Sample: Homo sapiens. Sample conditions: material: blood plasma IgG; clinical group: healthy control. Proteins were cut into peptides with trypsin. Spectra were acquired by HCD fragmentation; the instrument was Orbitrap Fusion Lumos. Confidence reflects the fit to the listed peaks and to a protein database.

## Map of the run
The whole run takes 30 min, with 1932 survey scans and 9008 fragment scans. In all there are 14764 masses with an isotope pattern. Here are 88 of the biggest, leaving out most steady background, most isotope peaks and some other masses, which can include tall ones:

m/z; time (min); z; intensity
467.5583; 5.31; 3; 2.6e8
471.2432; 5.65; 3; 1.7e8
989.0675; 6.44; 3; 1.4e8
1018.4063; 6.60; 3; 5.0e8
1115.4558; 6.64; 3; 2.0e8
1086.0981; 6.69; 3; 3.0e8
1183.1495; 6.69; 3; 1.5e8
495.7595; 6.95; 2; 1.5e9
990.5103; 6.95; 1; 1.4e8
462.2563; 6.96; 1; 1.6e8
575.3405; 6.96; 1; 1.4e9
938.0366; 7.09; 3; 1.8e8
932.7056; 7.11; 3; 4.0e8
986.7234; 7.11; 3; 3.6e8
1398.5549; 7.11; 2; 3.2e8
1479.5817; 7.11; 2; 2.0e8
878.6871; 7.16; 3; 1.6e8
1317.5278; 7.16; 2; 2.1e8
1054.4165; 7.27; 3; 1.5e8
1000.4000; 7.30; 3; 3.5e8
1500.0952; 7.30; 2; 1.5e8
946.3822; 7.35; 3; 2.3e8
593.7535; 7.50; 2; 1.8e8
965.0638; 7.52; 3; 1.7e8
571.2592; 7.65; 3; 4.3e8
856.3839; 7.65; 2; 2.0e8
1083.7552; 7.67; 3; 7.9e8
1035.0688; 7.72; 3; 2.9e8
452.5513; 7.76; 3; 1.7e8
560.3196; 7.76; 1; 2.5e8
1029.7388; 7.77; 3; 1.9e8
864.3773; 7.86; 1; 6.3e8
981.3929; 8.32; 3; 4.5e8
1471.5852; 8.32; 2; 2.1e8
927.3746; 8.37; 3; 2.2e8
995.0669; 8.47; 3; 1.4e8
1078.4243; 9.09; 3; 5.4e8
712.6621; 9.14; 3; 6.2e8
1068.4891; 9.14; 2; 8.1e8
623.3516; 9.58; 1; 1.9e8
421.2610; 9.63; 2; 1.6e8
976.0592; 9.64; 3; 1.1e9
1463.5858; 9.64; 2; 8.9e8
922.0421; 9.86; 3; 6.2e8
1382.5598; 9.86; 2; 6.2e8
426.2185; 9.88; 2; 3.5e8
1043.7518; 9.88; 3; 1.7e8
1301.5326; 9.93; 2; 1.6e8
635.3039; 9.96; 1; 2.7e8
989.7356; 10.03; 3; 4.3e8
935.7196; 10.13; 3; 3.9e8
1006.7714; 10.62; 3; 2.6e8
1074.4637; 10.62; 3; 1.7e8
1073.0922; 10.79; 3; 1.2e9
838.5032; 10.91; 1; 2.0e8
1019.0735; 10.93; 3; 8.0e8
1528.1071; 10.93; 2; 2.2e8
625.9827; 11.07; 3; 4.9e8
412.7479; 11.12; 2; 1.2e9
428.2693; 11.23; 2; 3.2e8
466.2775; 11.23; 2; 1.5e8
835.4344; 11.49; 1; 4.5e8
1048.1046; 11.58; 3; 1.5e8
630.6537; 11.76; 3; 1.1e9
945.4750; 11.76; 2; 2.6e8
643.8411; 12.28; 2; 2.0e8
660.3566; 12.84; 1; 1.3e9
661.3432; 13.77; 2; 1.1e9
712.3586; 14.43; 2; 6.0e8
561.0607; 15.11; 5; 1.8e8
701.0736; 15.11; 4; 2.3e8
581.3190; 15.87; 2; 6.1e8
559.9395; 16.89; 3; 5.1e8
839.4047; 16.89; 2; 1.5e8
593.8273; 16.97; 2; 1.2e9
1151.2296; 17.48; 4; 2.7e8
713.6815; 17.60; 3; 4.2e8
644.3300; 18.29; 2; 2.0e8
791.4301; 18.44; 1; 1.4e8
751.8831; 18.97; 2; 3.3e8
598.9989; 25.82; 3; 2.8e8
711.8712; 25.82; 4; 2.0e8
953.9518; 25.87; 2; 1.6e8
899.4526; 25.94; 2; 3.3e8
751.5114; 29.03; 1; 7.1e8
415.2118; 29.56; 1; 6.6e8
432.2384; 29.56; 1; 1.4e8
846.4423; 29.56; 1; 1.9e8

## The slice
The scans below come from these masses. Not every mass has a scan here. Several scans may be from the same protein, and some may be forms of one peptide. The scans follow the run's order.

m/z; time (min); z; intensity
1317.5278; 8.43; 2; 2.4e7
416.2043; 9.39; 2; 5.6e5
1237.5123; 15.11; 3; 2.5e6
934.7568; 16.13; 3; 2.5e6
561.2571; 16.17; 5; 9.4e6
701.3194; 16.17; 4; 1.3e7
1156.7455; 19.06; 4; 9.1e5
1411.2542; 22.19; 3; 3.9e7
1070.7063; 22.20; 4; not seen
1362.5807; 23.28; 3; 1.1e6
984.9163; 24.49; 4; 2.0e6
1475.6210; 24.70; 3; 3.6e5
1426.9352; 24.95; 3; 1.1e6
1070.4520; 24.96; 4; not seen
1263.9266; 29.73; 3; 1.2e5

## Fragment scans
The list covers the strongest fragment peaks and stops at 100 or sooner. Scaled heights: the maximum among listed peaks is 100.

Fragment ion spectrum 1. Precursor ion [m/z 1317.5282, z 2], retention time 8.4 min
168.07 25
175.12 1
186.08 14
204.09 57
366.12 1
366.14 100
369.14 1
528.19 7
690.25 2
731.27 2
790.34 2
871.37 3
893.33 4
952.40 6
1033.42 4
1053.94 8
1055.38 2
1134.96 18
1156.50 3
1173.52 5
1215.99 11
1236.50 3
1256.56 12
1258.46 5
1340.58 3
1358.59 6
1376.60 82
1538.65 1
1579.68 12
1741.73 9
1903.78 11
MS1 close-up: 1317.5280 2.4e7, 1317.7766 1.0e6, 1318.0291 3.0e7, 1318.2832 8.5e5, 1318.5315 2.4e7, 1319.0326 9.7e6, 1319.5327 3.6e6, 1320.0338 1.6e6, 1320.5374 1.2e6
Putative peptide: unknown

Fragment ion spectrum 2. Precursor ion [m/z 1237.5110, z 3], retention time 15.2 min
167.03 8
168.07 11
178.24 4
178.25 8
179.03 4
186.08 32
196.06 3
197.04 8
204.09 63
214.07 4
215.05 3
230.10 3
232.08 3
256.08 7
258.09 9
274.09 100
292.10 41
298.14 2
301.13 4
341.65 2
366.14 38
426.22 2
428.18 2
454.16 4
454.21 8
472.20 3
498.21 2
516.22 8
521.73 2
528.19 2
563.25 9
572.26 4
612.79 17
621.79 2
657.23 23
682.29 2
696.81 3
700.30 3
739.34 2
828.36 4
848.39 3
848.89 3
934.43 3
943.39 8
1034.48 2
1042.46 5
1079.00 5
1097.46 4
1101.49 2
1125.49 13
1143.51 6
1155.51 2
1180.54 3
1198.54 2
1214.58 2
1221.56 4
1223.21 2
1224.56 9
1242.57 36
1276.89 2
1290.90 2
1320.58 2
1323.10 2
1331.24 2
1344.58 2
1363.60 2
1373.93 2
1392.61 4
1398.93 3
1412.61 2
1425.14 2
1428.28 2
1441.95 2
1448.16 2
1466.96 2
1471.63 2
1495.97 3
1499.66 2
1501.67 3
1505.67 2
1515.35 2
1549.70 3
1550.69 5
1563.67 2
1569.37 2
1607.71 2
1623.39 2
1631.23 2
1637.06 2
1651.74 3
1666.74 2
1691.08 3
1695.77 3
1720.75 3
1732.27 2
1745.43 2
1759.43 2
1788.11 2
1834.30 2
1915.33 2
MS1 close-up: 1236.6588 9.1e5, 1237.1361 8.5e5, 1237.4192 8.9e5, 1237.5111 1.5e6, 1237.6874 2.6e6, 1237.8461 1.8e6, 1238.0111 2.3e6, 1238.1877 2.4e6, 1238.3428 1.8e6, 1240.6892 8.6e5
Putative peptide: none found

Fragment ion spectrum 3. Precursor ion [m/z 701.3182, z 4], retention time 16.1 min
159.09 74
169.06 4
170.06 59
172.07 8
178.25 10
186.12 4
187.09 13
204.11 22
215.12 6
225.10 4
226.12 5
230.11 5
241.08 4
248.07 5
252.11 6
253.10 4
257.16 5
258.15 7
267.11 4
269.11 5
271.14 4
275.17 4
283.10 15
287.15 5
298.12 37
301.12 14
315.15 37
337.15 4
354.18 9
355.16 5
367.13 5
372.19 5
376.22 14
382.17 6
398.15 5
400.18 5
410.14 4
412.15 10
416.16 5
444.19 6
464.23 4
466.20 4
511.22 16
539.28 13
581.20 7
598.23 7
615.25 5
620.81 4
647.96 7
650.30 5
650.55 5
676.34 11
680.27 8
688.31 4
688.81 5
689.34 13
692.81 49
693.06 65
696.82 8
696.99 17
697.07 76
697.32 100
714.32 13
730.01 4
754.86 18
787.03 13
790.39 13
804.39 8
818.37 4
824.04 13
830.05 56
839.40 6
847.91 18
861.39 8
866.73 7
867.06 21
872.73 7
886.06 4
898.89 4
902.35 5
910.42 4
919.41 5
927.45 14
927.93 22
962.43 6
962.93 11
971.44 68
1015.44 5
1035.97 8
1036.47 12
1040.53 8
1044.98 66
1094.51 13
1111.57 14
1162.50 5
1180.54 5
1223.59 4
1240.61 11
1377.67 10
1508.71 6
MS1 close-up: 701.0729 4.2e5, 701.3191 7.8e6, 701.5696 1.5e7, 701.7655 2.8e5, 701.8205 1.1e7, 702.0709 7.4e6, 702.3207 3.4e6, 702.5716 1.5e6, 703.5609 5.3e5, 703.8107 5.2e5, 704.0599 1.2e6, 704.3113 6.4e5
Putative peptide: WQEGNVFSC(cam)SVMHEALHNHYTQK - high, 99%
Identified fragments:
ion	m/z
immonium W	159.09
int. GN	172.07
y5+++	226.12
int. TQ	230.11
int. SC(cam)	248.07
int. HN	252.11
y2-H2O	257.16
y2-NH3	258.15
int. HE	267.11
int. MH	269.11
int. GNV	271.14
y2	275.17
int. EGN-H2O	283.10
a2	287.15
b2-NH3	298.12
int. EGN	301.12
b2	315.15
y3	376.22
int. MHE	398.15
int. EGNV	400.18
b3	444.19
y7++	464.23
y4	539.28
b5-NH3	598.23
b5	615.25
y10++	620.81
y16+++	647.96
y5	676.34
y11++	689.34
prec-H2O++++	696.82
y17+++	696.99
prec-NH3++++	697.07
prec-NH3++++ isotope	697.32
b6	714.32
y18+++	730.01
y12++	754.86
y20+++	787.03
y6	790.39
y13++	804.39
y21+++	830.05
y14-NH3++	839.40
y14++	847.91
b7	861.39
y22+++	872.73
b22+++	886.06
y7-NH3	910.42
y15-NH3++	919.41
y7	927.45
y15++	927.93
y16-H2O++	962.43
y16-NH3++	962.93
y16++	971.44
y17-H2O++	1035.97
y17-NH3++	1036.47
y8	1040.53
y17++	1044.98
y18++	1094.51
y9	1111.57
y10-NH3	1223.59
y10	1240.61
y11	1377.67
y12	1508.71

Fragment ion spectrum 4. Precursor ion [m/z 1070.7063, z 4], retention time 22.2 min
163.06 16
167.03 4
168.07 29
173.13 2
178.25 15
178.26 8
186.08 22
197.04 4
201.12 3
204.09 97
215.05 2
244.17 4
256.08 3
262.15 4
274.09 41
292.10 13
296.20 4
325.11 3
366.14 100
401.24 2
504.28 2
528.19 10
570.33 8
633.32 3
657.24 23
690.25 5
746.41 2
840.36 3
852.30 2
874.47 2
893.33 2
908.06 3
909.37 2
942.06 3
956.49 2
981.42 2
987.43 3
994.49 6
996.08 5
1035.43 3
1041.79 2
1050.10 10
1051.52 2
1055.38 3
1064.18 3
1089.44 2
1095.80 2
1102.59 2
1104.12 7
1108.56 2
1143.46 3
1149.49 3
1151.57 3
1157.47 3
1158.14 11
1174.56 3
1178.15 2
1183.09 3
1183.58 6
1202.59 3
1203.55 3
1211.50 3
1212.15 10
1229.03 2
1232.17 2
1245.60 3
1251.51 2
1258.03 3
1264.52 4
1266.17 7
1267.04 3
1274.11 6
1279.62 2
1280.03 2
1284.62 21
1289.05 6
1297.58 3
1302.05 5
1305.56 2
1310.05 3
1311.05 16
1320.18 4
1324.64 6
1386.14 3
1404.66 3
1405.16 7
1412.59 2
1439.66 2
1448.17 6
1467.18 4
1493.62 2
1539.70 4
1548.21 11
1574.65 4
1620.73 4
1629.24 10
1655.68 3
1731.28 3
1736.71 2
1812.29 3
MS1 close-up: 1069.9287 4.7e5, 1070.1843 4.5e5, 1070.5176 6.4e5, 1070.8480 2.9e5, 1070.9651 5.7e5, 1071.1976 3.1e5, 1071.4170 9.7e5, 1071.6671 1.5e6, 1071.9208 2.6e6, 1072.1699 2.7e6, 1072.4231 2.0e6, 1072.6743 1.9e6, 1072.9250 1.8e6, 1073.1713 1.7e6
Putative peptide: AALAAFNAQNNGSNFQLEEISR with an N-glycan of about 1914 Da, composition not settled, taking the precursor as the M+1 isotope peak - fairly high, 90%
Identified fragments:
ion	m/z
HexNAc-2H2O	168.07
int. IS-CO	173.13
HexNAc-H2O	186.08
int. IS	201.12
HexNAc	204.09
y2	262.15
NeuAc-H2O	274.09
NeuAc	292.10
HexHexNAc	366.14
y4	504.28
Hex2HexNAc	528.19
y5	633.32
HexHexNAcNeuAc	657.24
y6	746.41
y7	874.47
Y0++	1183.09
Y0++ isotope	1183.58
y11	1279.62
Y1++	1284.62
Y3++	1467.18
Y4++	1548.21
Y5++	1629.24

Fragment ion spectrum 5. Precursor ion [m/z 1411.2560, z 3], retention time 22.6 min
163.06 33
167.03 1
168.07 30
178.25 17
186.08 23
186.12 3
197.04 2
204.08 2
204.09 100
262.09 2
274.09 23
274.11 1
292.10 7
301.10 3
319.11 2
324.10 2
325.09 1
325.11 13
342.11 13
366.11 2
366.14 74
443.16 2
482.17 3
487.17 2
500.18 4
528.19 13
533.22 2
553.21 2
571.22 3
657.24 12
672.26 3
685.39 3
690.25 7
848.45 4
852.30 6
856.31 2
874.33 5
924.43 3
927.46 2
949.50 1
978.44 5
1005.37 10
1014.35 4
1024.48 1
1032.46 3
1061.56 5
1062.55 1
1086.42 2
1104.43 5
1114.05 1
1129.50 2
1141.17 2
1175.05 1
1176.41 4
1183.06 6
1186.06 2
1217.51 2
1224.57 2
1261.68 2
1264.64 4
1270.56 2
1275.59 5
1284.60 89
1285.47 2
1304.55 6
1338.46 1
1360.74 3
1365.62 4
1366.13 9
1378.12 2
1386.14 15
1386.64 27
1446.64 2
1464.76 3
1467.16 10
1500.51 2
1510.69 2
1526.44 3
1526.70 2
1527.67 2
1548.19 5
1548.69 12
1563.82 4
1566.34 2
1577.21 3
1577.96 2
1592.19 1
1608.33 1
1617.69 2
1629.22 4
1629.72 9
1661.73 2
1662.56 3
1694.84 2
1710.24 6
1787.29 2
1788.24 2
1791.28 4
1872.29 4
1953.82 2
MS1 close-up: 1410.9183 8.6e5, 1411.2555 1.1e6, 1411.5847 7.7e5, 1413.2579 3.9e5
Putative peptide: STGKPTLYNVSLVMSDTAGTC(cam)Y with an N-glycan of about 1867 Da, composition not settled - fairly high, 90%
Identified fragments:
ion	m/z
HexNAc-2H2O	168.07
HexNAc-H2O	186.08
int. GK	186.12
HexNAc	204.09
int. TC(cam)	262.09
int. GTC(cam)-H2O	301.10
int. GTC(cam)	319.11
y2-H2O	324.10
y2	342.11
HexHexNAc	366.14
y3	443.16
y4-H2O	482.17
y4	500.18
Hex2HexNAc	528.19
y5-H2O	553.21
y5	571.22
y6	672.26
b7	685.39
b8	848.45
y8-H2O	856.31
y8	874.33
Y2+++	924.43
Y3+++	978.44
y9	1005.37
Y4+++	1032.46
b10	1061.56
y10-H2O	1086.42
y10	1104.43
Y0++	1183.06
y11	1217.51
b12	1261.68
Y1++	1284.60
y12	1304.55
b13	1360.74
Y2++	1386.14
Y2++ isotope	1386.64
Y3++	1467.16
Y4++	1548.19
Y4++ isotope	1548.69
Y5++	1629.22
Y5++ isotope	1629.72

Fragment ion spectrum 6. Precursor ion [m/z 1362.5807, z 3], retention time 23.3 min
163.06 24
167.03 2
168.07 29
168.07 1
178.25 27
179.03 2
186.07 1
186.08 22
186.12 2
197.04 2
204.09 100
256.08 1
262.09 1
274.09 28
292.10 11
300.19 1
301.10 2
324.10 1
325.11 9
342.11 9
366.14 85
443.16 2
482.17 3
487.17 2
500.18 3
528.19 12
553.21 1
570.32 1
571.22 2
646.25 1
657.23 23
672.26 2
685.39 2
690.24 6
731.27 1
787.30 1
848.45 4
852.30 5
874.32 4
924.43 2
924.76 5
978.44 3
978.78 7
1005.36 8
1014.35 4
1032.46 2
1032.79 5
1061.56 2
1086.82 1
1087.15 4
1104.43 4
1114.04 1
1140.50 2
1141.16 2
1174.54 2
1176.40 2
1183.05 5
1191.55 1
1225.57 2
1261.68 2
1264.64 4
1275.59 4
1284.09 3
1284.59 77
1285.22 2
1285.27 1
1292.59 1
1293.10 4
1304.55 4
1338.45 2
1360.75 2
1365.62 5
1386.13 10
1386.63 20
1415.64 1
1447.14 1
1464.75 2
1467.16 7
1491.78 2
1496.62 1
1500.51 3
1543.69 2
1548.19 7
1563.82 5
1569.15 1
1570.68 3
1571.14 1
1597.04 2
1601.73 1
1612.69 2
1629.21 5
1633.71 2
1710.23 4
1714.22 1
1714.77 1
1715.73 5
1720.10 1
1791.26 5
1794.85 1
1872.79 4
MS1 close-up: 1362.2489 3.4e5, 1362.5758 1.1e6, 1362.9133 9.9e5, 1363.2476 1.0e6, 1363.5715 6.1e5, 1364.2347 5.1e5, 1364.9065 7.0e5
Putative peptide: unassigned

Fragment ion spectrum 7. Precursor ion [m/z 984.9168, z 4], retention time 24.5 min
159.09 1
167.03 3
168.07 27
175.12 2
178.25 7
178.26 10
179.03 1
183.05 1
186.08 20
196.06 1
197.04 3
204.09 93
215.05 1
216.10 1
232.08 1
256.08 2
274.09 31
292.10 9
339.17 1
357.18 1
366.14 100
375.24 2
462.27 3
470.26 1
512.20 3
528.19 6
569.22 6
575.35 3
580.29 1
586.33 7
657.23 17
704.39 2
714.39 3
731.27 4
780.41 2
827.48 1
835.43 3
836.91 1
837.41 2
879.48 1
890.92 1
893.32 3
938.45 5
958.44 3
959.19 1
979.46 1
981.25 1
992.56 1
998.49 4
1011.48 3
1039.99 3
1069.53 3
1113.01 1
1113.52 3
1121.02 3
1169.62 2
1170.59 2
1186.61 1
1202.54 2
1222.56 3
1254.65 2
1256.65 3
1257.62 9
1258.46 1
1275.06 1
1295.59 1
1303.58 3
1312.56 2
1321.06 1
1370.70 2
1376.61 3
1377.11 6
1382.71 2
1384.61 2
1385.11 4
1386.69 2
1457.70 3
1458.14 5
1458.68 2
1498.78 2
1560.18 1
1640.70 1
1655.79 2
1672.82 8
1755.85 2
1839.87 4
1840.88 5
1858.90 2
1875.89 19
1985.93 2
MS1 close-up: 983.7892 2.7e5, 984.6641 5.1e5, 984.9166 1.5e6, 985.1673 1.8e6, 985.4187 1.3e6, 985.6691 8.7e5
Putative peptide: N(HexNAc5Hex5Fuc1NeuAc1)TSISTAYMELSSLR selected as M+1 - fairly high, 90%
Identified fragments:
ion	m/z
HexNAc-2H2O	168.07
y1	175.12
HexNAc-H2O	186.08
HexNAc	204.09
b2	216.10
NeuAc-H2O	274.09
NeuAc	292.10
HexHexNAc	366.14
y3	375.24
y4	462.27
HexHexNAcFuc	512.20
Hex2HexNAc	528.19
y5	575.35
HexHexNAcNeuAc	657.23
y6	704.39
y7	835.43
Y0++	836.91
Y0++ isotope	837.41
Y1++	938.45
y8	998.49
Y1+Fuc++	1011.48
Y2++	1039.99
y9	1069.53
Y2+Fuc++	1113.01
Y2+Fuc++ isotope	1113.52
Y3++	1121.02
y10	1170.59
y11	1257.62
y12	1370.70
Y0	1672.82
Y1	1875.89

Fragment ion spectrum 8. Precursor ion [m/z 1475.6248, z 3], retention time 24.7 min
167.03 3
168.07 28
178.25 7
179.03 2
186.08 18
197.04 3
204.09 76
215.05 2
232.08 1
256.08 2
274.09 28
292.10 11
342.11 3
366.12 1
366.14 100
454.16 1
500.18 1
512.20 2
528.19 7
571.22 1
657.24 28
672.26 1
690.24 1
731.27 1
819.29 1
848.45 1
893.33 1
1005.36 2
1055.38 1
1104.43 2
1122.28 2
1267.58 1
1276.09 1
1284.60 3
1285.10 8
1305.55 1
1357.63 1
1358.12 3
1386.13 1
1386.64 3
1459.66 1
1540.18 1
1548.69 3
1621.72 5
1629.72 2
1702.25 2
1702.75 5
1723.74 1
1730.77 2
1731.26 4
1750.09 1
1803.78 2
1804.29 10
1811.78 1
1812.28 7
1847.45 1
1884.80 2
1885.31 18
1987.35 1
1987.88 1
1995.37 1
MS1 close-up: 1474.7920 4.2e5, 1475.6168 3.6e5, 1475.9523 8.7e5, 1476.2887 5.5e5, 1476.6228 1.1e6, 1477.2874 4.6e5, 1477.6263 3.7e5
Putative peptide: STGKPTLYN(HexNAc4Hex5Fuc1NeuAc1)VSLVMSDTAGTC(cam)Y - fairly high, 90%
Identified fragments:
ion	m/z
HexNAc-2H2O	168.07
HexNAc-H2O	186.08
HexNAc	204.09
NeuAc-H2O	274.09
NeuAc	292.10
y2	342.11
HexHexNAc	366.14
y4	500.18
HexHexNAcFuc	512.20
Hex2HexNAc	528.19
y5	571.22
HexHexNAcNeuAc	657.24
y6	672.26
b8	848.45
y9	1005.36
y10	1104.43
Y1++	1284.60
Y1++ isotope	1285.10
Y1+Fuc++	1357.63
Y1+Fuc++ isotope	1358.12
Y2++	1386.13
Y2++ isotope	1386.64

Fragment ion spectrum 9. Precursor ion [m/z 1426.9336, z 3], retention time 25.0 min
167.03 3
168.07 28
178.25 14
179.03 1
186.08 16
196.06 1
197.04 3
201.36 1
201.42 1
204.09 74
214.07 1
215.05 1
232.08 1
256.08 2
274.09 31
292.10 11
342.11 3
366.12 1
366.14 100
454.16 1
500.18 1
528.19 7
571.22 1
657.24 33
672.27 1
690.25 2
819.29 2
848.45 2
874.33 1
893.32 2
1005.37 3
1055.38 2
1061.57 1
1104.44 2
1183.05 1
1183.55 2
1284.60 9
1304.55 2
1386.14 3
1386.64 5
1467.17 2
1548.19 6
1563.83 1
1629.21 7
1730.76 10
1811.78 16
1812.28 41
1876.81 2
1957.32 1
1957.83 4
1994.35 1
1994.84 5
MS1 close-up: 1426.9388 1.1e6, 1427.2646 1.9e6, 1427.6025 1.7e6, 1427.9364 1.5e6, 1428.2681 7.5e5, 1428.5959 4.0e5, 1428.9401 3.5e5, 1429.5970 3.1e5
Putative peptide: STGKPTLYN(HexNAc4Hex5NeuAc1)VSLVMSDTAGTC(cam)Y - fairly high, 90%
Identified fragments:
ion	m/z
HexNAc-2H2O	168.07
HexNAc-H2O	186.08
HexNAc	204.09
NeuAc-H2O	274.09
NeuAc	292.10
y2	342.11
HexHexNAc	366.14
y4	500.18
Hex2HexNAc	528.19
y5	571.22
HexHexNAcNeuAc	657.24
y6	672.27
b8	848.45
y8	874.33
y9	1005.37
b10	1061.57
y10	1104.44
Y0++	1183.05
Y0++ isotope	1183.55
Y1++	1284.60
y12	1304.55
Y2++	1386.14
Y2++ isotope	1386.64
Y3++	1467.17
Y4++	1548.19
Y5++	1629.21

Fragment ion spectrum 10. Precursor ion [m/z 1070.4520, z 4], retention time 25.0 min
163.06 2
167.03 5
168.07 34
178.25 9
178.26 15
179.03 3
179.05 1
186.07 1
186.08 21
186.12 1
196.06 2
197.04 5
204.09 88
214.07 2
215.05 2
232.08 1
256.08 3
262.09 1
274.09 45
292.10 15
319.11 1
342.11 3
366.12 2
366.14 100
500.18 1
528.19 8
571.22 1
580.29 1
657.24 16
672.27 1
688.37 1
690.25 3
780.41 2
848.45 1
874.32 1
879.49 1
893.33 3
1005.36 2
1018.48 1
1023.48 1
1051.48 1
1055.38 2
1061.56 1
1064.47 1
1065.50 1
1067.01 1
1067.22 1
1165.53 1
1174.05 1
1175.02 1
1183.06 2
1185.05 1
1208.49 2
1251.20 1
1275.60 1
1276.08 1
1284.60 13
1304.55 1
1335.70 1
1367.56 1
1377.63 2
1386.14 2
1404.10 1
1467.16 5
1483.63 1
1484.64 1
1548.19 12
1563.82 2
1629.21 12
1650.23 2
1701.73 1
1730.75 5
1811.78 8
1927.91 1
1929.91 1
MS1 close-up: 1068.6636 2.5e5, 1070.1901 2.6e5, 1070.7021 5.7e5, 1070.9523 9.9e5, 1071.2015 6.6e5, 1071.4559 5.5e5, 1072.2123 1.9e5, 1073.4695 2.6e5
Putative peptide: STGKPTLYN(HexNAc4Hex5NeuAc1)VSLVMSDTAGTC(cam)Y - fairly high, 90%
Identified fragments:
ion	m/z
HexNAc-2H2O	168.07
HexNAc-H2O	186.08
int. GK	186.12
HexNAc	204.09
int. TC(cam)	262.09
NeuAc-H2O	274.09
NeuAc	292.10
int. GTC(cam)	319.11
y2	342.11
HexHexNAc	366.14
y4	500.18
Hex2HexNAc	528.19
y5	571.22
HexHexNAcNeuAc	657.24
y6	672.27
int. PTLYNV	688.37
b8	848.45
y8	874.32
y9	1005.36
b10	1061.56
Y0++	1183.06
Y1++	1284.60
y12	1304.55
Y2++	1386.14
Y3++	1467.16
Y4++	1548.19
Y5++	1629.21

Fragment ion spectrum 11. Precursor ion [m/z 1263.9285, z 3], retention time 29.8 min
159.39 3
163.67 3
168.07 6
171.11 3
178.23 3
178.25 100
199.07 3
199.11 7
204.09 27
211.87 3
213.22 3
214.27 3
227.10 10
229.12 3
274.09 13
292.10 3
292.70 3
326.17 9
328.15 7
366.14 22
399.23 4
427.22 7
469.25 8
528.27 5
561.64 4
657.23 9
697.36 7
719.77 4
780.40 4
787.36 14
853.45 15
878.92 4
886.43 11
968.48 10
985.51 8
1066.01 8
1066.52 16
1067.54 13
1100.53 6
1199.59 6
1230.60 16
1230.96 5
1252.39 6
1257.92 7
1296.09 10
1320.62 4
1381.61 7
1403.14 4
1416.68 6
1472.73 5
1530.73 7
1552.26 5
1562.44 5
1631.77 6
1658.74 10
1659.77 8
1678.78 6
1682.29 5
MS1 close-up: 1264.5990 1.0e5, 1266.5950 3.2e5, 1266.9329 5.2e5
Putative peptide: TPEVTC(cam)VVVDVSQEDPEVQFN(deam)WYVDGVEVHNAK - low, 45%; TPEVTC(cam)VVVDVSQEDPEVQ(deam)FNWYVDGVEVHNAK - very low, 25%; TPEVTC(cam)VVVDVSQ(deam)EDPEVQFNWYVDGVEVHNAK - very low, 15%
Identified fragments for the leading candidate:
ion	m/z
a2	171.11
b2	199.11
int. PE	227.10
int. EV	229.12
int. PEV	326.17
b3	328.15
b4	427.22
y4	469.25
b5	528.27
y6	697.36
b7	787.36
y8	853.45
b8	886.43
y9	968.48
b9	985.51
y18++	1066.52
y10	1067.54
b10	1100.53
b11	1199.59
y11	1230.60
prec-H2O+++	1257.92
y22++	1296.09
y24++	1403.14
y12	1416.68
y28++	1631.77
b15	1658.74
y14	1678.78
y29++	1682.29

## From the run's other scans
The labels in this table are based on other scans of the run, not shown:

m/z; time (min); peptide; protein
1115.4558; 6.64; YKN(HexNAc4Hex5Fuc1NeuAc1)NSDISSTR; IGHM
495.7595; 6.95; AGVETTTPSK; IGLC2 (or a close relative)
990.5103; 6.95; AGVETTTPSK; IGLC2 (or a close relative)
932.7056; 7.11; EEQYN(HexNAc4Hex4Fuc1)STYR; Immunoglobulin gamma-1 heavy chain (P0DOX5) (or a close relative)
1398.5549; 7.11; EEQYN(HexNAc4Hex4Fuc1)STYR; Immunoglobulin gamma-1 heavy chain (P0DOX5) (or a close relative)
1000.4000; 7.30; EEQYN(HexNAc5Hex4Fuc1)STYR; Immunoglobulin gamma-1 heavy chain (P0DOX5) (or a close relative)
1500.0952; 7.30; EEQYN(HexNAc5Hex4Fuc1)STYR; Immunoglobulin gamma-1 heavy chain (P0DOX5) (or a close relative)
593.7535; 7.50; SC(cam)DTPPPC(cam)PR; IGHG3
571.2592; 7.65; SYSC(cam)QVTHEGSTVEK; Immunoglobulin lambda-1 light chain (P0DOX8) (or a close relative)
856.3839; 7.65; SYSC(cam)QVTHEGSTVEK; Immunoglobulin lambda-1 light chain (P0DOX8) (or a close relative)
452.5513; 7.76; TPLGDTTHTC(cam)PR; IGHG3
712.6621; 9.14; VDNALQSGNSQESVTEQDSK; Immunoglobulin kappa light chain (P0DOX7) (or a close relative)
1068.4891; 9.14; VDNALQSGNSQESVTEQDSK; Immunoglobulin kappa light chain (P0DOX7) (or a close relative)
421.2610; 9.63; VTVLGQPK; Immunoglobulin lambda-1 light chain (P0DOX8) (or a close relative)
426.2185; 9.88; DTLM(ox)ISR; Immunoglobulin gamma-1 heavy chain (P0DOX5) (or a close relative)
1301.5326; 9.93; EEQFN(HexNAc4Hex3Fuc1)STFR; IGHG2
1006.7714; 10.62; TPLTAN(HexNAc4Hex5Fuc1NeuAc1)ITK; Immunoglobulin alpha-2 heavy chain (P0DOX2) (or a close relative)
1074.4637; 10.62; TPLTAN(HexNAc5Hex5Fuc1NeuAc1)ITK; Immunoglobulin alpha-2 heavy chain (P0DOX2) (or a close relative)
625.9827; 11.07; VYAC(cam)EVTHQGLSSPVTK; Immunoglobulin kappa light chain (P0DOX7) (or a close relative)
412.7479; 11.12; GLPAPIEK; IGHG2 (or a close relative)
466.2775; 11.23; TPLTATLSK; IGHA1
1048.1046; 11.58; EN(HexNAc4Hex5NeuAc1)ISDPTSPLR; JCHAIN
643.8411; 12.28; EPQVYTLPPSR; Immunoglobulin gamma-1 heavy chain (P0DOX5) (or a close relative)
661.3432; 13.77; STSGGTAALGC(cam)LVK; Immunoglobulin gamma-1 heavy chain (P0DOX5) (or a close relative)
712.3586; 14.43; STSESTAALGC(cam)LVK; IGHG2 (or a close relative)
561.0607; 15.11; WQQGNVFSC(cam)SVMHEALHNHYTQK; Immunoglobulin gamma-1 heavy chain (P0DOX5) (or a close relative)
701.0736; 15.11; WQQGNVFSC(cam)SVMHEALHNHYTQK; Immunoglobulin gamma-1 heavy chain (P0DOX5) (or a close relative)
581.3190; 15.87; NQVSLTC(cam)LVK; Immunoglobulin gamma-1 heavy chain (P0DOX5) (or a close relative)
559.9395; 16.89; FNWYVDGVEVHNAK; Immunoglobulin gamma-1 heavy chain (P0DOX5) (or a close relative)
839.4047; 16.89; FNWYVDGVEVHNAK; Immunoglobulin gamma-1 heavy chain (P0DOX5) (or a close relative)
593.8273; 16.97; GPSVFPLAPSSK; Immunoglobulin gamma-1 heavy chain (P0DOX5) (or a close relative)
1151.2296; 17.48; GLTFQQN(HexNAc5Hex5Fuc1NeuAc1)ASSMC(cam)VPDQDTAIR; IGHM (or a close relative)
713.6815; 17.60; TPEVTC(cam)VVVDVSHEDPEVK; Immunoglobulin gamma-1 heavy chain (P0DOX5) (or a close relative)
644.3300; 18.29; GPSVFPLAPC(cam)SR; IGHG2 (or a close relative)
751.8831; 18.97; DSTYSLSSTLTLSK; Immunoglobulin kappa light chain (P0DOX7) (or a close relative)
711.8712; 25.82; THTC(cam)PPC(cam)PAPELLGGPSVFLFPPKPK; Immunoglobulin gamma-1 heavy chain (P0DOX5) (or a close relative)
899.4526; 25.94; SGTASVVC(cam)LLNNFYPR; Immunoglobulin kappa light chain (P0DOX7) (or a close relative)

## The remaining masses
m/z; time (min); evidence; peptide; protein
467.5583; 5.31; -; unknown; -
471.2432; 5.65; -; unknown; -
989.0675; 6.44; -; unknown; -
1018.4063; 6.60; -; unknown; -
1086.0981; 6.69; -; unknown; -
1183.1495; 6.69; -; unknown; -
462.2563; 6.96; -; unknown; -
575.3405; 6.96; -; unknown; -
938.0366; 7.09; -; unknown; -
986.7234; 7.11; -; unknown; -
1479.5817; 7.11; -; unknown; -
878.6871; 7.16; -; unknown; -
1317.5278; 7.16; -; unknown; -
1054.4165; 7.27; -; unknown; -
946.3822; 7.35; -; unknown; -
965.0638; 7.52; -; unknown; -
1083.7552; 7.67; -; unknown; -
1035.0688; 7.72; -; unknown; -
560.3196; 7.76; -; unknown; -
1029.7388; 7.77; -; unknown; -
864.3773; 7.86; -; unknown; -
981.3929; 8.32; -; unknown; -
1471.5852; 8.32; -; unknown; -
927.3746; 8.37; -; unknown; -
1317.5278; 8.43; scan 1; unknown; -
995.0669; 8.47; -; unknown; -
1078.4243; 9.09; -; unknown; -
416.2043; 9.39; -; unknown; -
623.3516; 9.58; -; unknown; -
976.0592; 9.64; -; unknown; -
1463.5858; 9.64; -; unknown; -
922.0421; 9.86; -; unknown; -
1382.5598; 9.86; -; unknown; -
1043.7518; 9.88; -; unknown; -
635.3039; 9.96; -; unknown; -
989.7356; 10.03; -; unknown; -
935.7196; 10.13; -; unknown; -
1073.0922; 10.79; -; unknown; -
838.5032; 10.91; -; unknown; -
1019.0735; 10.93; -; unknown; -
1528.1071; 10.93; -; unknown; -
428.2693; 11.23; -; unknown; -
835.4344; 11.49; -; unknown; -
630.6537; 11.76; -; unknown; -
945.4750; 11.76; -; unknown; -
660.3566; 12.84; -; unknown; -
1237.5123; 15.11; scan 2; unknown; -
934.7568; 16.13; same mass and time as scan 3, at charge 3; WQEGNVFSC(cam)SVMHEALHNHYTQK; IGHG4
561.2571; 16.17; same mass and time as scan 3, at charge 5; WQEGNVFSC(cam)SVMHEALHNHYTQK; IGHG4
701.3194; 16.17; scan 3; WQEGNVFSC(cam)SVMHEALHNHYTQK; IGHG4
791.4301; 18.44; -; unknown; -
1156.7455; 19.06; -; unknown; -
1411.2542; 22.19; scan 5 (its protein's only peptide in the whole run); STGKPTLYNVSLVMSDTAGTC(cam)Y, glycosylated (about 1867 Da of glycan, composition uncertain); Immunoglobulin mu heavy chain (P0DOX6) (rests on one peptide)
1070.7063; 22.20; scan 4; AALAAFNAQNNGSNFQLEEISR plus an N-glycan near 1914 Da; its composition is open, taking the precursor as the M+1 isotope peak; AHSG
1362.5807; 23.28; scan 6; unknown; -
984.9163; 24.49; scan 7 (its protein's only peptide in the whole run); N(HexNAc5Hex5Fuc1NeuAc1)TSISTAYMELSSLR selected as M+1; IGHV1-8 (rests on one peptide)
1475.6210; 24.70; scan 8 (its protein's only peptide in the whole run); STGKPTLYN(HexNAc4Hex5Fuc1NeuAc1)VSLVMSDTAGTC(cam)Y; Immunoglobulin mu heavy chain (P0DOX6) (rests on one peptide)
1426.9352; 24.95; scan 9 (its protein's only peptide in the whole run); STGKPTLYN(HexNAc4Hex5NeuAc1)VSLVMSDTAGTC(cam)Y; Immunoglobulin mu heavy chain (P0DOX6) (rests on one peptide)
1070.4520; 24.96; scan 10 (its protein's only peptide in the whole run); STGKPTLYN(HexNAc4Hex5NeuAc1)VSLVMSDTAGTC(cam)Y; Immunoglobulin mu heavy chain (P0DOX6) (rests on one peptide)
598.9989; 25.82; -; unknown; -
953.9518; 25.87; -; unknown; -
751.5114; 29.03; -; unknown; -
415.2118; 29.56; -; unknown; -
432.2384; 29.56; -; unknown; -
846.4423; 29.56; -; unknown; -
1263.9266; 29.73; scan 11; TPEVTC(cam)VVVDVSQEDPEVQFN(deam)WYVDGVEVHNAK (site uncertain); IGHG4

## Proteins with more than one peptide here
- Scans 3 and 11: 2 peptides of Immunoglobulin heavy constant gamma 4 (IGHG4, P01861). These scans cover residues 136-168 and 297-319 of its 396 residues.